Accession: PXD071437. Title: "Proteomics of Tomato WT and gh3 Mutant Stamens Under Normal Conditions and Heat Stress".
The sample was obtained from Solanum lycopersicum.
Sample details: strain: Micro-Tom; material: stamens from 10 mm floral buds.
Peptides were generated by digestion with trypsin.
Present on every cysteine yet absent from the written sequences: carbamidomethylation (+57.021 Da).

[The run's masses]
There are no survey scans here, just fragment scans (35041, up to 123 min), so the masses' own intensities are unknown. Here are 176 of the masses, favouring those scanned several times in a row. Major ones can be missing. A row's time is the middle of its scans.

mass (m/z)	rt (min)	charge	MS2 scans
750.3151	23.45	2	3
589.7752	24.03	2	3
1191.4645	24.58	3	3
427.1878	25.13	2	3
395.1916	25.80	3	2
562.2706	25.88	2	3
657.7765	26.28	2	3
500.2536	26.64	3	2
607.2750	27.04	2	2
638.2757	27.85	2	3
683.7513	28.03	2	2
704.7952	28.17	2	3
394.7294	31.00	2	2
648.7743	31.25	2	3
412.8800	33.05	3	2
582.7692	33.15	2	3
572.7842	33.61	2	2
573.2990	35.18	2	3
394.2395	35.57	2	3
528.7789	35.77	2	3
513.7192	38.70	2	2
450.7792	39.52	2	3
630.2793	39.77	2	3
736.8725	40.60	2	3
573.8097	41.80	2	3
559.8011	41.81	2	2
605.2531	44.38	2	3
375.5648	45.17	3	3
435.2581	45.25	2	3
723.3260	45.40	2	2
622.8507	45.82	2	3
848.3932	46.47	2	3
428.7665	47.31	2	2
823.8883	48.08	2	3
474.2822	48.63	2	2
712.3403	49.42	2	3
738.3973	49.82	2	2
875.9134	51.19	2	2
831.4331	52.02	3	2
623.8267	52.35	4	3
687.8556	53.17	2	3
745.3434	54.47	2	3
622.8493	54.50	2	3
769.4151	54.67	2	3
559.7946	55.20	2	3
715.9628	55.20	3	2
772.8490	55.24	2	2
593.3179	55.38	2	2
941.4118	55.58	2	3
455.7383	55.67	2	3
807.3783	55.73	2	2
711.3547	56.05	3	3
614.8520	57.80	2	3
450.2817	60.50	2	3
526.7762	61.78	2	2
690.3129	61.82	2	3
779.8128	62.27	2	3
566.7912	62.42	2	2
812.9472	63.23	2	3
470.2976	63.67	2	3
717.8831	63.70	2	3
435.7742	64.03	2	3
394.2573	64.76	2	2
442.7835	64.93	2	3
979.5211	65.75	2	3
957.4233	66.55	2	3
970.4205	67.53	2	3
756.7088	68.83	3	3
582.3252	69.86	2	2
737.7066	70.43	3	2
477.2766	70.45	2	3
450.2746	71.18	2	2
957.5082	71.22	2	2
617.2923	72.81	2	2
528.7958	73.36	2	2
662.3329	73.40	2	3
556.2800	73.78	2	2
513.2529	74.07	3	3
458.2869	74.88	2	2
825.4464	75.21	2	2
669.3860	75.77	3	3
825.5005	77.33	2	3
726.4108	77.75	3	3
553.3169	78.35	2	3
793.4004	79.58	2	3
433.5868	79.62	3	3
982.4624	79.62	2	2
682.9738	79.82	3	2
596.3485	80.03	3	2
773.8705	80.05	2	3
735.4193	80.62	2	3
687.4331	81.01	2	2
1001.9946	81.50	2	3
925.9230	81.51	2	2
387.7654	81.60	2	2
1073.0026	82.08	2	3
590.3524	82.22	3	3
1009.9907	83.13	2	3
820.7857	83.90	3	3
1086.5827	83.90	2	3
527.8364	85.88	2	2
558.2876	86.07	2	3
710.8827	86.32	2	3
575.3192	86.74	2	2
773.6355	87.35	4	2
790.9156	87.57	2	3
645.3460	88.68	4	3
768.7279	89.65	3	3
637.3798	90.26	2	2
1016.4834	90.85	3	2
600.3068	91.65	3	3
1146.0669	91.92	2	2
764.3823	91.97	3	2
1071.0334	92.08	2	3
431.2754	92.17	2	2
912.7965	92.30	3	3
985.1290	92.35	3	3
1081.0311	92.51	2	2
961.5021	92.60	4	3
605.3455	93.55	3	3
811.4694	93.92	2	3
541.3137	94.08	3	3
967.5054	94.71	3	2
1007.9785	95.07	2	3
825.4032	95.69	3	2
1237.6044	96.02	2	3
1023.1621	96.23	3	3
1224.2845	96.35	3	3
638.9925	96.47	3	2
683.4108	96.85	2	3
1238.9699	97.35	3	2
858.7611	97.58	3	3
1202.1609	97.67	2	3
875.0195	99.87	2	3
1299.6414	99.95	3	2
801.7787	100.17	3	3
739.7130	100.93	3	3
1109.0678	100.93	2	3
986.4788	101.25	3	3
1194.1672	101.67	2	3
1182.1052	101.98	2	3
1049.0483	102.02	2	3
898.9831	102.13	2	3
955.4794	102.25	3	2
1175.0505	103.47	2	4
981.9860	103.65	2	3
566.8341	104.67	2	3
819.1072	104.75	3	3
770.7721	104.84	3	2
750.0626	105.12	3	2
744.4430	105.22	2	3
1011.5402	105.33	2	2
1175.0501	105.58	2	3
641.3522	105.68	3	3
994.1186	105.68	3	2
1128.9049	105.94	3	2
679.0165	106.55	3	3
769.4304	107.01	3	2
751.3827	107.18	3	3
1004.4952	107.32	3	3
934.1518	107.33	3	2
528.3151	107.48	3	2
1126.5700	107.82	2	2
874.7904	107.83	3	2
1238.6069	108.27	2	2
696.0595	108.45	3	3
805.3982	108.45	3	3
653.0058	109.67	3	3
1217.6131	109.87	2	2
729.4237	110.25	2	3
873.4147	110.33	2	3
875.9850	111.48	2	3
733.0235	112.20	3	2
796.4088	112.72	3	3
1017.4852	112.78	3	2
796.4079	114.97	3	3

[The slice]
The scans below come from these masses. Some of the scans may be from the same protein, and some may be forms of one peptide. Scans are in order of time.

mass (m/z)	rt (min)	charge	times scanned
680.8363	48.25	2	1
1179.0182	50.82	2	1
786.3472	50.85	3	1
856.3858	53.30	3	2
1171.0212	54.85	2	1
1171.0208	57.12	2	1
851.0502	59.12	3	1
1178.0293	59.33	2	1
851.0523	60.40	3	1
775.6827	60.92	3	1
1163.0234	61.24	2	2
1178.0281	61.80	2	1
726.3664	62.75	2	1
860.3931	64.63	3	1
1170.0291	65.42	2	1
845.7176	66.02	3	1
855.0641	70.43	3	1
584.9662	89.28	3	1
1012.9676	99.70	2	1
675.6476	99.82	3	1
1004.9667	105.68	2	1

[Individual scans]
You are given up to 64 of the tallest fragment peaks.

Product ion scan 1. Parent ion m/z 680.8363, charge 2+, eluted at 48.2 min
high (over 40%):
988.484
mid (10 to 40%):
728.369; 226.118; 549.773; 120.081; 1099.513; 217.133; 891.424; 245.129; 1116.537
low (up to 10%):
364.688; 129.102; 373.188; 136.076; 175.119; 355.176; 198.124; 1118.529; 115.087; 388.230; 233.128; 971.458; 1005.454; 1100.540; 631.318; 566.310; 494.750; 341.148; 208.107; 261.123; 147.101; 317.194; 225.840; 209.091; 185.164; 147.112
Sequence: FPQPYPNEAAAR
How sure: high
Protein: Cytochrome c domain-containing protein (LOC101263000, A0A3Q7J9P7)
Peak assignments: imm(F) = 120.081; imm(Y) = 136.076; y1 = 175.119; int(PQ-CO) = 198.124; a2 = 217.133; int(PQ) = 226.118; int(PY-CO) = 233.128; b2 = 245.129; int(PY) = 261.123; y3 = 317.194; int(PNE) = 341.148; b3-H2O = 355.176; y7 2+ = 364.688; b3 = 373.188; y4 = 388.230; y9 2+ = 494.750; y10-H2O 2+ = 549.773; y6 = 631.318; y7 = 728.369; y8 = 891.424; y9-NH3 = 971.458; y9 = 988.484; y10-NH3 = 1099.513; y10 = 1116.537

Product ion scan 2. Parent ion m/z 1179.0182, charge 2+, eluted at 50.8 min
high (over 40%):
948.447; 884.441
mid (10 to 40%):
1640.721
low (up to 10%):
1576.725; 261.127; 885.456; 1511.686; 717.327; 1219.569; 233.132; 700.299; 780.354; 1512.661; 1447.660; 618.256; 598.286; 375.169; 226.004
Sequence: M(+15.99)LNDGAVEYEDGVPATEAQM(+15.99)GK
How sure: fairly high
Protein: a variant or close relative of Cytochrome c domain-containing protein (LOC101263000, A0A3Q7J9P7)
Peak assignments: a2 = 233.132; b2 = 261.127; b3 = 375.169; int(PATEAQ) = 598.286; b6 = 618.256; b7-NH3 = 700.299; b7 = 717.327; y7 = 780.354; y9 = 948.447; y12 = 1219.569; y14 = 1511.686; y15-CH4SO = 1576.725; y15 = 1640.721

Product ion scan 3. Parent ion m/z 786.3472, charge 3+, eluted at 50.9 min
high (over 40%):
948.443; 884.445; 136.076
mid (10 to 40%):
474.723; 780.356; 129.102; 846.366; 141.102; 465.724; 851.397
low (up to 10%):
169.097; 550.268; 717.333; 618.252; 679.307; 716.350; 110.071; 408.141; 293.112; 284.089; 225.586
Same neutral mass as scan 2, at another charge and at about the same time. Recurring here: that scan's b6, b7, y7 and y9.
Sequence: M(+15.99)LNDGAVEYEDGVPATEAQM(+15.99)GK
How sure: fairly high
Protein: a variant or close relative of Cytochrome c domain-containing protein (LOC101263000, A0A3Q7J9P7)
Peak assignments: y1-H2O = 129.102; imm(Y) = 136.076; int(PA-CO) = 141.102; int(PA) = 169.097; int(EY) = 293.112; int(YED) = 408.141; y9-H2O 2+ = 465.724; y9 2+ = 474.723; y5 = 550.268; b6 = 618.252; y6 = 679.307; b7 = 717.333; y7 = 780.356; b8 = 846.366; y8 = 851.397; y9-CH4SO = 884.445; y9 = 948.443

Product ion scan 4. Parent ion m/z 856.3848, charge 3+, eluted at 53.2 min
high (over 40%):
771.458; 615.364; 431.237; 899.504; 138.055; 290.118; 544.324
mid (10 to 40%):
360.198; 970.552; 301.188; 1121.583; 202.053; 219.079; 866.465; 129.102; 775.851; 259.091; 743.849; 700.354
Sequence: AM(+15.99)AAEIEVADGPNDEGEM(+15.99)FTRPGK
How sure: low
Protein: a variant or close relative of Cytochrome c domain-containing protein (LOC101263000, A0A3Q7J9P7), if the peptide is right
Peak assignments: y1-H2O = 129.102; b2 = 219.079; b3 = 290.118; y3 = 301.188; y14-CH4SO 2+ = 743.849; y14 2+ = 775.851

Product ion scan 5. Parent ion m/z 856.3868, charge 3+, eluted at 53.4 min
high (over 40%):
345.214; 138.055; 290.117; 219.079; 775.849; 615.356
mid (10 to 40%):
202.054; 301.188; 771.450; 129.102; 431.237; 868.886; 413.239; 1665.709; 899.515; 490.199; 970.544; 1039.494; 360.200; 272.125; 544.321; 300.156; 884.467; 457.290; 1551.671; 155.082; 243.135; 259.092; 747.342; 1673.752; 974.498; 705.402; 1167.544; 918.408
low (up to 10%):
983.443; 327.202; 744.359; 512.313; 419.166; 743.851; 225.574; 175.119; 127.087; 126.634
Sequence: AM(+15.99)AAEIEVADGPNDEGEM(+15.99)FTRPGK
How sure: high
Protein: a variant or close relative of Cytochrome c domain-containing protein (LOC101263000, A0A3Q7J9P7)
Peak assignments: y1-H2O = 129.102; b2-CH4SO = 155.082; b2 = 219.079; int(AAE) = 272.125; b3 = 290.117; int(EVA) = 300.156; y3 = 301.188; int(IEVA) = 413.239; y4 = 457.290; b5 = 490.199; y6 = 705.402; y14-CH4SO 2+ = 743.851; y14-CH4SO 2+ iso1 = 744.359; y13 2+ = 747.342; y14 2+ = 775.849; y16 2+ = 868.886; y17 2+ = 918.408; y19 2+ = 1039.494; y10 = 1167.544; y15 = 1665.709

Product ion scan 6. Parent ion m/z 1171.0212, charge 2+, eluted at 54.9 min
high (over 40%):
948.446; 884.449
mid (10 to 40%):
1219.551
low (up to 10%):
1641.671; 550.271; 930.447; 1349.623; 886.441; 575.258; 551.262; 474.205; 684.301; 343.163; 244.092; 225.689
Sequence: MLNDGAVEYEDGVPATEAQM(+15.99)GK
How sure: low
Protein: a variant or close relative of Cytochrome c domain-containing protein (LOC101263000, A0A3Q7J9P7), if the peptide is right
Peak assignments: int(DGA) = 244.092; int(LND) = 343.163; b4 = 474.205; y5 = 550.271; b7-NH3 = 684.301; y9-CH4SO = 884.449; y9-H2O = 930.447; y9 = 948.446; y12 = 1219.551

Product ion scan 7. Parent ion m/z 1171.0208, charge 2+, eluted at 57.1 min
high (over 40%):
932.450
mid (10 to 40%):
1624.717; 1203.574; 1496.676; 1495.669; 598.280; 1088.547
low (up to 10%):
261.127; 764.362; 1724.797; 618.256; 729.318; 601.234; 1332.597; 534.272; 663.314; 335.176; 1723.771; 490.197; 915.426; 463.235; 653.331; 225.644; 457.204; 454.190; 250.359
Against scan 3, this peptide measures about 15.99 Da lighter. Shared peaks include that scan's b6. Moved by the same mass: scan 3's y5 to 534.272, y6 to 663.314, y7 to 764.362, y9 to 932.450.
Sequence: M(+15.99)LNDGAVEYEDGVPATEAQMGK
How sure: high
Protein: a variant or close relative of Cytochrome c domain-containing protein (LOC101263000, A0A3Q7J9P7)
Peak assignments: b2 = 261.127; y3 = 335.176; y4 = 463.235; b4 = 490.197; y5 = 534.272; int(PATEAQ) = 598.280; b6-NH3 = 601.234; b6 = 618.256; b7-CH4SO = 653.331; y6 = 663.314; y7 = 764.362; y9-NH3 = 915.426; y9 = 932.450; y11 = 1088.547; y12 = 1203.574; y14 = 1495.669; y14 iso1 = 1496.676; y15 = 1624.717

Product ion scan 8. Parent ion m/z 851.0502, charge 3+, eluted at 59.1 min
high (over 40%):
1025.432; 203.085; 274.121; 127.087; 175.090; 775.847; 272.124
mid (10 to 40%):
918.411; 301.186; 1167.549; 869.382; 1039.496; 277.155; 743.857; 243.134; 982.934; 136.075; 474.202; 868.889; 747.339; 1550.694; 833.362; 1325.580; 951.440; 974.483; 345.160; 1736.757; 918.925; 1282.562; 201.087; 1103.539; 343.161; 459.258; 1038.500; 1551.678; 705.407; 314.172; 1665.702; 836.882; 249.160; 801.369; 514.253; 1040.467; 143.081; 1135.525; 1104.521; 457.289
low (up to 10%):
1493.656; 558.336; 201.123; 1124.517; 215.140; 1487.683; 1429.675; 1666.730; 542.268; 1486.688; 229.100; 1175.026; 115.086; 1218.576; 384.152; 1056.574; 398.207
Compared with scan 5, this peptide measures about 16.01 Da lighter. The peaks in common include that scan's y4, y6, y10, y13 2+, y14 2+, y15, y16 2+ and y17 2+.
Sequence: AMAAEIEVADGPNDEGEM(+15.99)FTRPGK
How sure: high
Protein: a variant or close relative of Cytochrome c domain-containing protein (LOC101263000, A0A3Q7J9P7)
Peak assignments: int(AA-CO) = 115.086; int(AA) = 143.081; a2 = 175.090; int(AE) = 201.087; b2 = 203.085; int(EI-CO) = 215.140; int(EI) = 243.134; int(AAE) = 272.124; b3 = 274.121; y3 = 301.186; int(AEI) = 314.172; int(VADG) = 343.161; b4 = 345.160; int(DGPN) = 384.152; y4 = 457.289; b5 = 474.202; y5 = 558.336; y6 = 705.407; y13 2+ = 747.339; y14 2+ = 775.847; y15 2+ = 833.362; y16-CH4SO 2+ = 836.882; y16 2+ = 868.889; y17 2+ = 918.411; y18 2+ = 982.934; y9 = 1038.500; b11-H2O = 1040.467; y10 = 1167.549; y22 2+ = 1175.026; y11-CH4SO = 1218.576; y11 = 1282.562; y13-CH4SO = 1429.675; y14-CH4SO = 1486.688; y14-CH4SO iso1 = 1487.683; y13 = 1493.656; y14 = 1550.694; y15 = 1665.702; y16 = 1736.757

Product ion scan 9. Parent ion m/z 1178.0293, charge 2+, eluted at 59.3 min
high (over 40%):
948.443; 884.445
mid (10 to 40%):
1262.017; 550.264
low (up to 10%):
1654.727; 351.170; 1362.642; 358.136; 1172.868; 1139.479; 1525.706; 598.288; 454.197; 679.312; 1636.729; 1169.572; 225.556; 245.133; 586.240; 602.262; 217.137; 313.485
Sequence: MLNDGAVEYEDGIPATEAQM(+15.99)GK
How sure: fairly high
Protein: Cytochrome c domain-containing protein (LOC101263000, A0A3Q7J9P7)
Peak assignments: a2 = 217.137; b2 = 245.133; y3 = 351.170; int(NDGA) = 358.136; y5 = 550.264; int(PATEAQ) = 598.288; b6 = 602.262; y6 = 679.312; y9-CH4SO = 884.445; y9 = 948.443; y13 = 1362.642; y14 = 1525.706; y15-H2O = 1636.729; y15 = 1654.727

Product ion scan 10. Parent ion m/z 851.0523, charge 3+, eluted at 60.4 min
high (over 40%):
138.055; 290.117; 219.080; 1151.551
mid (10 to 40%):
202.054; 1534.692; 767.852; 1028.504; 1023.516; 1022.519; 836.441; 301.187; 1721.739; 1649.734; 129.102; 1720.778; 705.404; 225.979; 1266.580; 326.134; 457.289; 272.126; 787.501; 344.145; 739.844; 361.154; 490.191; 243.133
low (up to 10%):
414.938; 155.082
The same precursor as scan 8. A modification may sit on another residue here, which would move the fragments between the two sites. Recurring here: that scan's y3, y4 and y6.
Sequence: AM(+15.99)AAEIEVADGPNDEGEMFTRPGK
How sure: high
Protein: a variant or close relative of Cytochrome c domain-containing protein (LOC101263000, A0A3Q7J9P7)
Peak assignments: y1-H2O = 129.102; b2-CH4SO = 155.082; b2 = 219.080; int(EI) = 243.133; int(AAE) = 272.126; b3 = 290.117; y3 = 301.187; b4 = 361.154; y4 = 457.289; y6 = 705.404; y14 2+ = 767.852; y7 = 836.441; y9 = 1022.519; y9 iso1 = 1023.516; y10 = 1151.551; y11 = 1266.580; y14 = 1534.692; y15 = 1649.734

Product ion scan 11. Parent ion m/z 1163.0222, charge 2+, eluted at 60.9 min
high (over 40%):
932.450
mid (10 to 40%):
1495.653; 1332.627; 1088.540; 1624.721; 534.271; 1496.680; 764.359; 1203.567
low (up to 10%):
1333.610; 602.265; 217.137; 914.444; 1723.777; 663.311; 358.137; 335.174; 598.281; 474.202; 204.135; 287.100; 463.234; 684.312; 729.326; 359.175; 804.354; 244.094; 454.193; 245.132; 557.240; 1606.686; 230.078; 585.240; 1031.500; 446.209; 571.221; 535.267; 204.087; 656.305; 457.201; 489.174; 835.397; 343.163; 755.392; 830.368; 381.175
Against scan 7, this peptide measures about 16.00 Da lighter. Recurring here: scan 7's y5, y6, y7, y9, y11, y12, y14 and y15. Moved by the same mass: that scan's b2 to 245.132, b4 to 474.202, b6 to 602.265.
Sequence: MLNDGAVEYEDGVPATEAQMGK
How sure: high
Protein: a variant or close relative of Cytochrome c domain-containing protein (LOC101263000, A0A3Q7J9P7)
Peak assignments: y2 = 204.135; a2 = 217.137; int(ND) = 230.078; int(DGA) = 244.094; b2 = 245.132; int(NDG) = 287.100; y3 = 335.174; int(LND) = 343.163; int(NDGA) = 358.137; b3 = 359.175; y4-NH3 = 446.209; y4 = 463.234; b4 = 474.202; y5 = 534.271; b6-NH3 = 585.240; int(PATEAQ) = 598.281; b6 = 602.265; y6 = 663.311; b7-NH3 = 684.312; y7 = 764.359; y15-NH3 2+ = 804.354; b8 = 830.368; y8 = 835.397; y9-H2O = 914.444; y9 = 932.450; y11 = 1088.540; y12 = 1203.567; y13 = 1332.627; y14 = 1495.653; y15-H2O = 1606.686; y15 = 1624.721; y16 = 1723.777

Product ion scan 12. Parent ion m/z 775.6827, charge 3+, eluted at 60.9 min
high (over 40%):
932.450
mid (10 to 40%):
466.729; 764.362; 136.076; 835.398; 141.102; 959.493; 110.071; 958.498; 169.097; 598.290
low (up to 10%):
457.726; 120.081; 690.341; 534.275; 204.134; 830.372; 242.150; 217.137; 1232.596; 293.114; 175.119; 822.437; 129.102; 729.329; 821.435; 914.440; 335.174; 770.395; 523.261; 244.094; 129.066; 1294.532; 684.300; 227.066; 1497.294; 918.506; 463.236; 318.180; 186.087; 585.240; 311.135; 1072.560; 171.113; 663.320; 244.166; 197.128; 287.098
Same neutral mass as scan 11, in a different charge state and at about the same time. The peaks in common include that scan's y2, y3, y4, y5, y6, y7, y8 and y9.
Sequence: MLNDGAVEYEDGVPATEAQMGK
How sure: fairly high
Protein: a variant or close relative of Cytochrome c domain-containing protein (LOC101263000, A0A3Q7J9P7)
Peak assignments: int(GA) = 129.066; y1-H2O = 129.102; imm(Y) = 136.076; int(PA-CO) = 141.102; int(PA) = 169.097; int(AV) = 171.113; int(VP) = 197.128; y2 = 204.134; a2 = 217.137; int(DGA) = 244.094; int(NDG) = 287.098; int(EY) = 293.114; y3 = 335.174; y9-H2O 2+ = 457.726; y4 = 463.236; y9 2+ = 466.729; y5 = 534.275; b6-NH3 = 585.240; y6 = 663.320; b7-NH3 = 684.300; y7 = 764.362; b8 = 830.372; y8 = 835.398; y9-H2O = 914.440; y9 = 932.450; b12 = 1294.532

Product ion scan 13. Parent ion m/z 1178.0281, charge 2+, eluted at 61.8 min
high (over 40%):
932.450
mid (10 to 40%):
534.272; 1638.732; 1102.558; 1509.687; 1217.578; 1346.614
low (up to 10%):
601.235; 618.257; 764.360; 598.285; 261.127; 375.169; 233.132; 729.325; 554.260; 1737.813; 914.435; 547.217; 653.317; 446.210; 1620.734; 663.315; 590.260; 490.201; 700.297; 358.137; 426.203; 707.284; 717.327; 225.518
Sequence: M(+15.99)LNDGAVEYEDGIPATEAQMGK
How sure: high
Protein: Cytochrome c domain-containing protein (LOC101263000, A0A3Q7J9P7)
Peak assignments: a2 = 233.132; b2 = 261.127; int(NDGA) = 358.137; b3 = 375.169; y4-NH3 = 446.210; b4 = 490.201; y5 = 534.272; b5 = 547.217; b6-CH4SO = 554.260; a6 = 590.260; int(PATEAQ) = 598.285; b6-NH3 = 601.235; b6 = 618.257; y6 = 663.315; b7-NH3 = 700.297; b7 = 717.327; y7 = 764.360; y9-H2O = 914.435; y9 = 932.450; y11 = 1102.558; y12 = 1217.578; y13 = 1346.614; y14 = 1509.687; y15-H2O = 1620.734; y15 = 1638.732; y16 = 1737.813

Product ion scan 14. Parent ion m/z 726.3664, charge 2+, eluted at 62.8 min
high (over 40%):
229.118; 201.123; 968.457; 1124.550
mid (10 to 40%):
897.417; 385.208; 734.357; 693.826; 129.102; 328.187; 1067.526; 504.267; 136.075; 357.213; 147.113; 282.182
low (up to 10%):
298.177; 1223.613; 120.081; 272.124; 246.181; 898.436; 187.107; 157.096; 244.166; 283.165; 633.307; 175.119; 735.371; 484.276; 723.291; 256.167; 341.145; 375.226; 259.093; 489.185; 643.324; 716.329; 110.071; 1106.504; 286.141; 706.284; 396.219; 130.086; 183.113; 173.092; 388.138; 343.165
Sequence: DLVGVAYTEEEVK
How sure: high
Protein: a variant or close relative of Cytochrome c domain-containing protein (LOC101263000, A0A3Q7J9P7)
Peak assignments: y1-H2O = 129.102; y1-NH3 = 130.086; imm(Y) = 136.075; y1 = 147.113; int(VG) = 157.096; a2 = 201.123; b2 = 229.118; y2 = 246.181; int(VGV) = 256.167; int(EE) = 259.093; b3 = 328.187; y3-H2O = 357.213; y3 = 375.226; b4 = 385.208; int(EEE) = 388.138; b5 = 484.276; int(TEEE) = 489.185; y4 = 504.267; y5 = 633.307; y6 = 734.357; y7 = 897.417; y8 = 968.457; y9 = 1067.526; y10 = 1124.550; y11 = 1223.613

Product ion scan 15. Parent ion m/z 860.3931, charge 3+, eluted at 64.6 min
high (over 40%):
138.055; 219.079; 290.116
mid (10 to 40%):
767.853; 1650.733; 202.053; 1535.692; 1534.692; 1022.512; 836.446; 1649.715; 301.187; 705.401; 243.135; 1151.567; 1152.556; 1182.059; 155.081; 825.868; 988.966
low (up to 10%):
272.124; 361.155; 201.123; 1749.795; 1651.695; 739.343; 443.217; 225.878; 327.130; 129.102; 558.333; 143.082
Sequence: AM(+15.99)AAEIEVVDGPNDEGEMFTRPGK
How sure: high
Protein: Cytochrome c domain-containing protein (LOC101263000, A0A3Q7J9P7)
Peak assignments: y1-H2O = 129.102; int(AA) = 143.082; b2-CH4SO = 155.081; b2 = 219.079; int(EI) = 243.135; int(AAE) = 272.124; b3 = 290.116; y3 = 301.187; int(PND) = 327.130; b4 = 361.155; int(AEIE) = 443.217; y5 = 558.333; y6 = 705.401; y13 2+ = 739.343; y14 2+ = 767.853; y7 = 836.446; y18 2+ = 988.966; y9 = 1022.512; y10 = 1151.567; y14 = 1534.692; y14 iso1 = 1535.692; y15 = 1649.715; y15 iso1 = 1650.733

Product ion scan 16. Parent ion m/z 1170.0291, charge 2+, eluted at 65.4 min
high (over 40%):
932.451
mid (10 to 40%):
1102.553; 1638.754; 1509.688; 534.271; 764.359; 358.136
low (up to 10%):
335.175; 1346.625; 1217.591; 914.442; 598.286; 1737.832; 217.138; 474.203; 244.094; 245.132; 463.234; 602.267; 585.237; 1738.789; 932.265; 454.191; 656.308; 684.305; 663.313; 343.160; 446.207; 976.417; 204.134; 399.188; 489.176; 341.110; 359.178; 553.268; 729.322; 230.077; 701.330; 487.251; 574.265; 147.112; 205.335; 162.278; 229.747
Relative to scan 13, this peptide measures about 16.00 Da lighter. Shared peaks include scan 13's y6, y7, y9, y11, y12, y13, y14 and y15. Moved by the same mass: scan 13's b2 to 245.132, b3 to 359.178, b4 to 474.203, b6 to 602.267, b7 to 701.330.
Sequence: MLNDGAVEYEDGIPATEAQMGK
How sure: high
Protein: Cytochrome c domain-containing protein (LOC101263000, A0A3Q7J9P7)
Peak assignments: y1 = 147.112; y2 = 204.134; a2 = 217.138; int(ND) = 230.077; int(DGA) = 244.094; b2 = 245.132; y3 = 335.175; int(LND) = 343.160; int(NDGA) = 358.136; b3 = 359.178; int(PATE) = 399.188; y4-NH3 = 446.207; y4 = 463.234; b4 = 474.203; y5 = 534.271; a6 = 574.265; b6-NH3 = 585.237; int(PATEAQ) = 598.286; b6 = 602.267; y6 = 663.313; b7-NH3 = 684.305; b7 = 701.330; y7 = 764.359; y9-H2O = 914.442; y9 = 932.451; b9-NH3 = 976.417; y11 = 1102.553; y12 = 1217.591; y13 = 1346.625; y14 = 1509.688; y15 = 1638.754

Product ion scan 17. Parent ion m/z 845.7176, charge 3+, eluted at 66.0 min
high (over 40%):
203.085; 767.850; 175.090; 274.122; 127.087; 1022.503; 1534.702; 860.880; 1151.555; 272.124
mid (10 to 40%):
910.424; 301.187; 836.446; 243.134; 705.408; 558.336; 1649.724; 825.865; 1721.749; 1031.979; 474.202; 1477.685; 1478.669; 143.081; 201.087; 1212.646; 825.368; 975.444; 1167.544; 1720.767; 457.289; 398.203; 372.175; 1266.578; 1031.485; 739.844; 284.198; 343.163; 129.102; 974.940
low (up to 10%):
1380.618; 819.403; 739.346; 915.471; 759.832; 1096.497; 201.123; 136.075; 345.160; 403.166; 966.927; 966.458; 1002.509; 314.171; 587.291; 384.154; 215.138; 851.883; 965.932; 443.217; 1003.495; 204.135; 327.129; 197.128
Compared with scan 8, the neutral mass is about 16.00 Da lighter. Shared peaks include that scan's b2, b3, b4, b5, y3, y4, y5 and y6. Shifted by that mass, divided by the ion's charge: scan 8's y9 to 1022.503, y10 to 1151.555, y11 to 1266.578, y13 to 1477.685, y13 2+ to 739.346.
Sequence: AMAAEIEVADGPNDEGEMFTRPGK
How sure: high
Protein: a variant or close relative of Cytochrome c domain-containing protein (LOC101263000, A0A3Q7J9P7)
Peak assignments: y1-H2O = 129.102; int(AA) = 143.081; a2 = 175.090; int(AE) = 201.087; b2 = 203.085; y2 = 204.135; int(EI-CO) = 215.138; int(EI) = 243.134; int(AAE) = 272.124; b3 = 274.122; y3 = 301.187; int(AEI) = 314.171; int(PND) = 327.129; int(VADG) = 343.163; b4 = 345.160; int(EIE) = 372.175; int(DGPN) = 384.154; int(MAAE) = 403.166; int(AEIE) = 443.217; y4 = 457.289; b5 = 474.202; y5 = 558.336; b6 = 587.291; y6 = 705.408; y13 2+ = 739.346; y13 2+ iso1 = 739.844; y14 2+ = 767.850; y15 2+ = 825.368; y15 2+ iso1 = 825.865; y7 = 836.446; y16-H2O 2+ = 851.883; y16 2+ = 860.880; y17 2+ = 910.424; y18-H2O 2+ = 965.932; y18 2+ = 974.940; y18 2+ iso1 = 975.444; y9 = 1022.503; y19 2+ = 1031.485; y19 2+ iso1 = 1031.979; y10 = 1151.555; y11 = 1266.578; y12 = 1380.618; y13 = 1477.685; y14 = 1534.702; y15 = 1649.724; y16 = 1720.767

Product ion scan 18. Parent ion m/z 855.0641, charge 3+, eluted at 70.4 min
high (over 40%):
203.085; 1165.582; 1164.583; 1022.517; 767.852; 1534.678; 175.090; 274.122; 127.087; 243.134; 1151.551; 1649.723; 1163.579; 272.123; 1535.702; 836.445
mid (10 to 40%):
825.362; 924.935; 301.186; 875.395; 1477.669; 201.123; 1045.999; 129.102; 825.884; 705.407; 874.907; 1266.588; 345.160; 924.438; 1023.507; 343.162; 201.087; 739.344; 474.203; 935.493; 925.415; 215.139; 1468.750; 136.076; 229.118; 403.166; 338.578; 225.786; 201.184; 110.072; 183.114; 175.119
Compared with scan 15, the neutral mass is about 15.99 Da lighter. The peaks in common include that scan's y6, y7, y9, y10, y13 2+, y14, y14 2+ and y15. Shifted by that mass: scan 15's b3 to 274.122, b4 to 345.160.
Sequence: AMAAEIEVVDGPNDEGEMFTRPGK
How sure: high
Protein: Cytochrome c domain-containing protein (LOC101263000, A0A3Q7J9P7)
Peak assignments: y1-H2O = 129.102; a2 = 175.090; int(AE) = 201.087; int(EV-CO) = 201.123; b2 = 203.085; int(EI-CO) = 215.139; int(EV) = 229.118; int(EI) = 243.134; int(AAE) = 272.123; b3 = 274.122; y3 = 301.186; b4 = 345.160; int(MAAE) = 403.166; b5 = 474.203; y6 = 705.407; y13 2+ = 739.344; y14 2+ = 767.852; y15 2+ = 825.362; y7 = 836.445; y16 2+ = 874.907; y17 2+ = 924.438; y17 2+ iso1 = 924.935; y9 = 1022.517; y10 = 1151.551; y11 = 1266.588; y13 = 1477.669; y14 = 1534.678; y15 = 1649.723

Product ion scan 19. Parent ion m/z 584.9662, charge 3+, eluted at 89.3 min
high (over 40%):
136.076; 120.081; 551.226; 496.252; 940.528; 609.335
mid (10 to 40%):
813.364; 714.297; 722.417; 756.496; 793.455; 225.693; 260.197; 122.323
Sequence: HNGQNYVFALLTGYR
How sure: high
Protein: Cytochrome c domain-containing protein (LOC101263000, A0A3Q7J9P7)
Peak assignments: imm(F) = 120.081; imm(Y) = 136.076; y4 = 496.252; b5 = 551.226; y5 = 609.335; b6 = 714.297; y6 = 722.417; y7 = 793.455; b7 = 813.364; y8 = 940.528

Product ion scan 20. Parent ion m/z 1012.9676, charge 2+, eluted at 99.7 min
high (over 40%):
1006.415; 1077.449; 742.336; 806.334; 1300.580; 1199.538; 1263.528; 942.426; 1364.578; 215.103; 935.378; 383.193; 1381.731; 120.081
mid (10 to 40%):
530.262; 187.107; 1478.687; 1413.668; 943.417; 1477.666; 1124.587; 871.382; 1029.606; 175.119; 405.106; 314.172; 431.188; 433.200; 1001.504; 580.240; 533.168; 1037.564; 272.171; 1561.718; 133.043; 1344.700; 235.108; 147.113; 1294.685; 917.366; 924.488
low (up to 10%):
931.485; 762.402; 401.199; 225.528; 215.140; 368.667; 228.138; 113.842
Sequence: DVVSFLTWAAEPEM(+15.99)EER
How sure: high
Protein: a variant or close relative of Cytochrome c domain-containing protein (LOC101263000, A0A3Q7J9P7)
Peak assignments: imm(F) = 120.081; y1 = 175.119; a2 = 187.107; b2 = 215.103; int(LT) = 215.140; int(SF) = 235.108; b3 = 314.172; b4-H2O = 383.193; b4 = 401.199; y3 = 433.200; b5-H2O = 530.262; y4 = 580.240; y6-CH4SO = 742.336; b7 = 762.402; y6 = 806.334; y7-CH4SO = 871.382; y7-H2O = 917.366; y7 = 935.378; b9-H2O = 1001.504; y8 = 1006.415; y9 = 1077.449; y10-CH4SO = 1199.538; y10 = 1263.528; y11-CH4SO = 1300.580; y11 = 1364.578; y12-CH4SO = 1413.668; y12 = 1477.666

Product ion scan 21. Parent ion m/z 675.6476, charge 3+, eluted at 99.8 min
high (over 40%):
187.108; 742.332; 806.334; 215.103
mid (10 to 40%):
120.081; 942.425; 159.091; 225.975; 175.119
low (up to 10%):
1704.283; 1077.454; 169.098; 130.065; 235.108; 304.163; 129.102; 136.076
The same neutral mass as scan 20, in a different charge state and at about the same time. Recurring here: that scan's b2, y1, y6 and y9.
Sequence: DVVSFLTWAAEPEM(+15.99)EER
How sure: fairly high
Protein: a variant or close relative of Cytochrome c domain-containing protein (LOC101263000, A0A3Q7J9P7)
Peak assignments: imm(F) = 120.081; imm(W) = 159.091; y1 = 175.119; a2 = 187.108; b2 = 215.103; int(SF) = 235.108; y2 = 304.163; y6-CH4SO = 742.332; y6 = 806.334; y9 = 1077.454

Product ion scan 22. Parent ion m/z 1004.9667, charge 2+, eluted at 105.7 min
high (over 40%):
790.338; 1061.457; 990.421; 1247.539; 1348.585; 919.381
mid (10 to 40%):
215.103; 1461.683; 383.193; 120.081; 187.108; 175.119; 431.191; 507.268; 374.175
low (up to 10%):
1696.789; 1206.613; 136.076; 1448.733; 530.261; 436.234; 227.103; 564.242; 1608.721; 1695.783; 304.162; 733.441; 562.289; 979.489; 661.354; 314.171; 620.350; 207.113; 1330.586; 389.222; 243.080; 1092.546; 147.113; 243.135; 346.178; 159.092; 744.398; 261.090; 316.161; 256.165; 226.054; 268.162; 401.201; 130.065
Against scan 20, the neutral mass is about 16.00 Da lighter. Recurring here: scan 20's b2, b3, b4 and y1. Moved by the same mass: that scan's y4 to 564.242, y6 to 790.338, y7 to 919.381, y8 to 990.421, y9 to 1061.457.
Sequence: DVVSFLTWAAEPEMEER
How sure: high
Protein: a variant or close relative of Cytochrome c domain-containing protein (LOC101263000, A0A3Q7J9P7)
Peak assignments: imm(F) = 120.081; imm(W) = 159.092; y1 = 175.119; a2 = 187.108; b2 = 215.103; int(EP) = 227.103; int(EM-H2O) = 243.080; int(EM) = 261.090; y2 = 304.162; b3 = 314.171; b4-H2O = 383.193; b4 = 401.201; b5-H2O = 530.261; y4 = 564.242; b6 = 661.354; b7-H2O = 744.398; y6 = 790.338; y7 = 919.381; y8 = 990.421; y9 = 1061.457; y10 = 1247.539; y11-H2O = 1330.586; y11 = 1348.585; y12 = 1461.683; y13 = 1608.721; y14 = 1695.783; y14 iso1 = 1696.789

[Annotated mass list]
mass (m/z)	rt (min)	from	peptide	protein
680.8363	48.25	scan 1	FPQPYPNEAAAR	Cytochrome c domain-containing protein (A0A3Q7J9P7)
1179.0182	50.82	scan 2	M(+15.99)LNDGAVEYEDGVPATEAQM(+15.99)GK	a variant or close relative of Cytochrome c domain-containing protein (A0A3Q7J9P7)
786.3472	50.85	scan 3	M(+15.99)LNDGAVEYEDGVPATEAQM(+15.99)GK	a variant or close relative of Cytochrome c domain-containing protein (A0A3Q7J9P7)
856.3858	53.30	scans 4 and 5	AM(+15.99)AAEIEVADGPNDEGEM(+15.99)FTRPGK	a variant or close relative of Cytochrome c domain-containing protein (A0A3Q7J9P7)
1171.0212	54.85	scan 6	MLNDGAVEYEDGVPATEAQM(+15.99)GK (uncertain)	a variant or close relative of Cytochrome c domain-containing protein (A0A3Q7J9P7), if the peptide is right
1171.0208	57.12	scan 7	M(+15.99)LNDGAVEYEDGVPATEAQMGK	a variant or close relative of Cytochrome c domain-containing protein (A0A3Q7J9P7)
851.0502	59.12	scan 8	AMAAEIEVADGPNDEGEM(+15.99)FTRPGK	a variant or close relative of Cytochrome c domain-containing protein (A0A3Q7J9P7)
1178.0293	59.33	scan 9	MLNDGAVEYEDGIPATEAQM(+15.99)GK	Cytochrome c domain-containing protein (A0A3Q7J9P7)
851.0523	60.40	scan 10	AM(+15.99)AAEIEVADGPNDEGEMFTRPGK	a variant or close relative of Cytochrome c domain-containing protein (A0A3Q7J9P7)
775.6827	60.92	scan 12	MLNDGAVEYEDGVPATEAQMGK	a variant or close relative of Cytochrome c domain-containing protein (A0A3Q7J9P7)
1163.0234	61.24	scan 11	MLNDGAVEYEDGVPATEAQMGK	a variant or close relative of Cytochrome c domain-containing protein (A0A3Q7J9P7)
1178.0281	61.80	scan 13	M(+15.99)LNDGAVEYEDGIPATEAQMGK	Cytochrome c domain-containing protein (A0A3Q7J9P7)
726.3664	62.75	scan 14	DLVGVAYTEEEVK	a variant or close relative of Cytochrome c domain-containing protein (A0A3Q7J9P7)
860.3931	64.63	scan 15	AM(+15.99)AAEIEVVDGPNDEGEMFTRPGK	Cytochrome c domain-containing protein (A0A3Q7J9P7)
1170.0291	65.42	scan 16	MLNDGAVEYEDGIPATEAQMGK	Cytochrome c domain-containing protein (A0A3Q7J9P7)
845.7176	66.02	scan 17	AMAAEIEVADGPNDEGEMFTRPGK	a variant or close relative of Cytochrome c domain-containing protein (A0A3Q7J9P7)
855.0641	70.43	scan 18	AMAAEIEVVDGPNDEGEMFTRPGK	Cytochrome c domain-containing protein (A0A3Q7J9P7)
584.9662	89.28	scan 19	HNGQNYVFALLTGYR	Cytochrome c domain-containing protein (A0A3Q7J9P7)
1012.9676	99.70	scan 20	DVVSFLTWAAEPEM(+15.99)EER	a variant or close relative of Cytochrome c domain-containing protein (A0A3Q7J9P7)
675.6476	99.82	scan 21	DVVSFLTWAAEPEM(+15.99)EER	a variant or close relative of Cytochrome c domain-containing protein (A0A3Q7J9P7)
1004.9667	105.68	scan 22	DVVSFLTWAAEPEMEER	a variant or close relative of Cytochrome c domain-containing protein (A0A3Q7J9P7)

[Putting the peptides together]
- Scans 1, 2, 3, 5, 7, 8, 9, 10, 11, 12, 13, 14, 15, 16, 17, 18, 19, 20, 21 and 22: 8 peptides of Cytochrome c domain-containing protein (LOC101263000, A0A3Q7J9P7) or of its close relatives. Scans 4 and 6 may belong here too.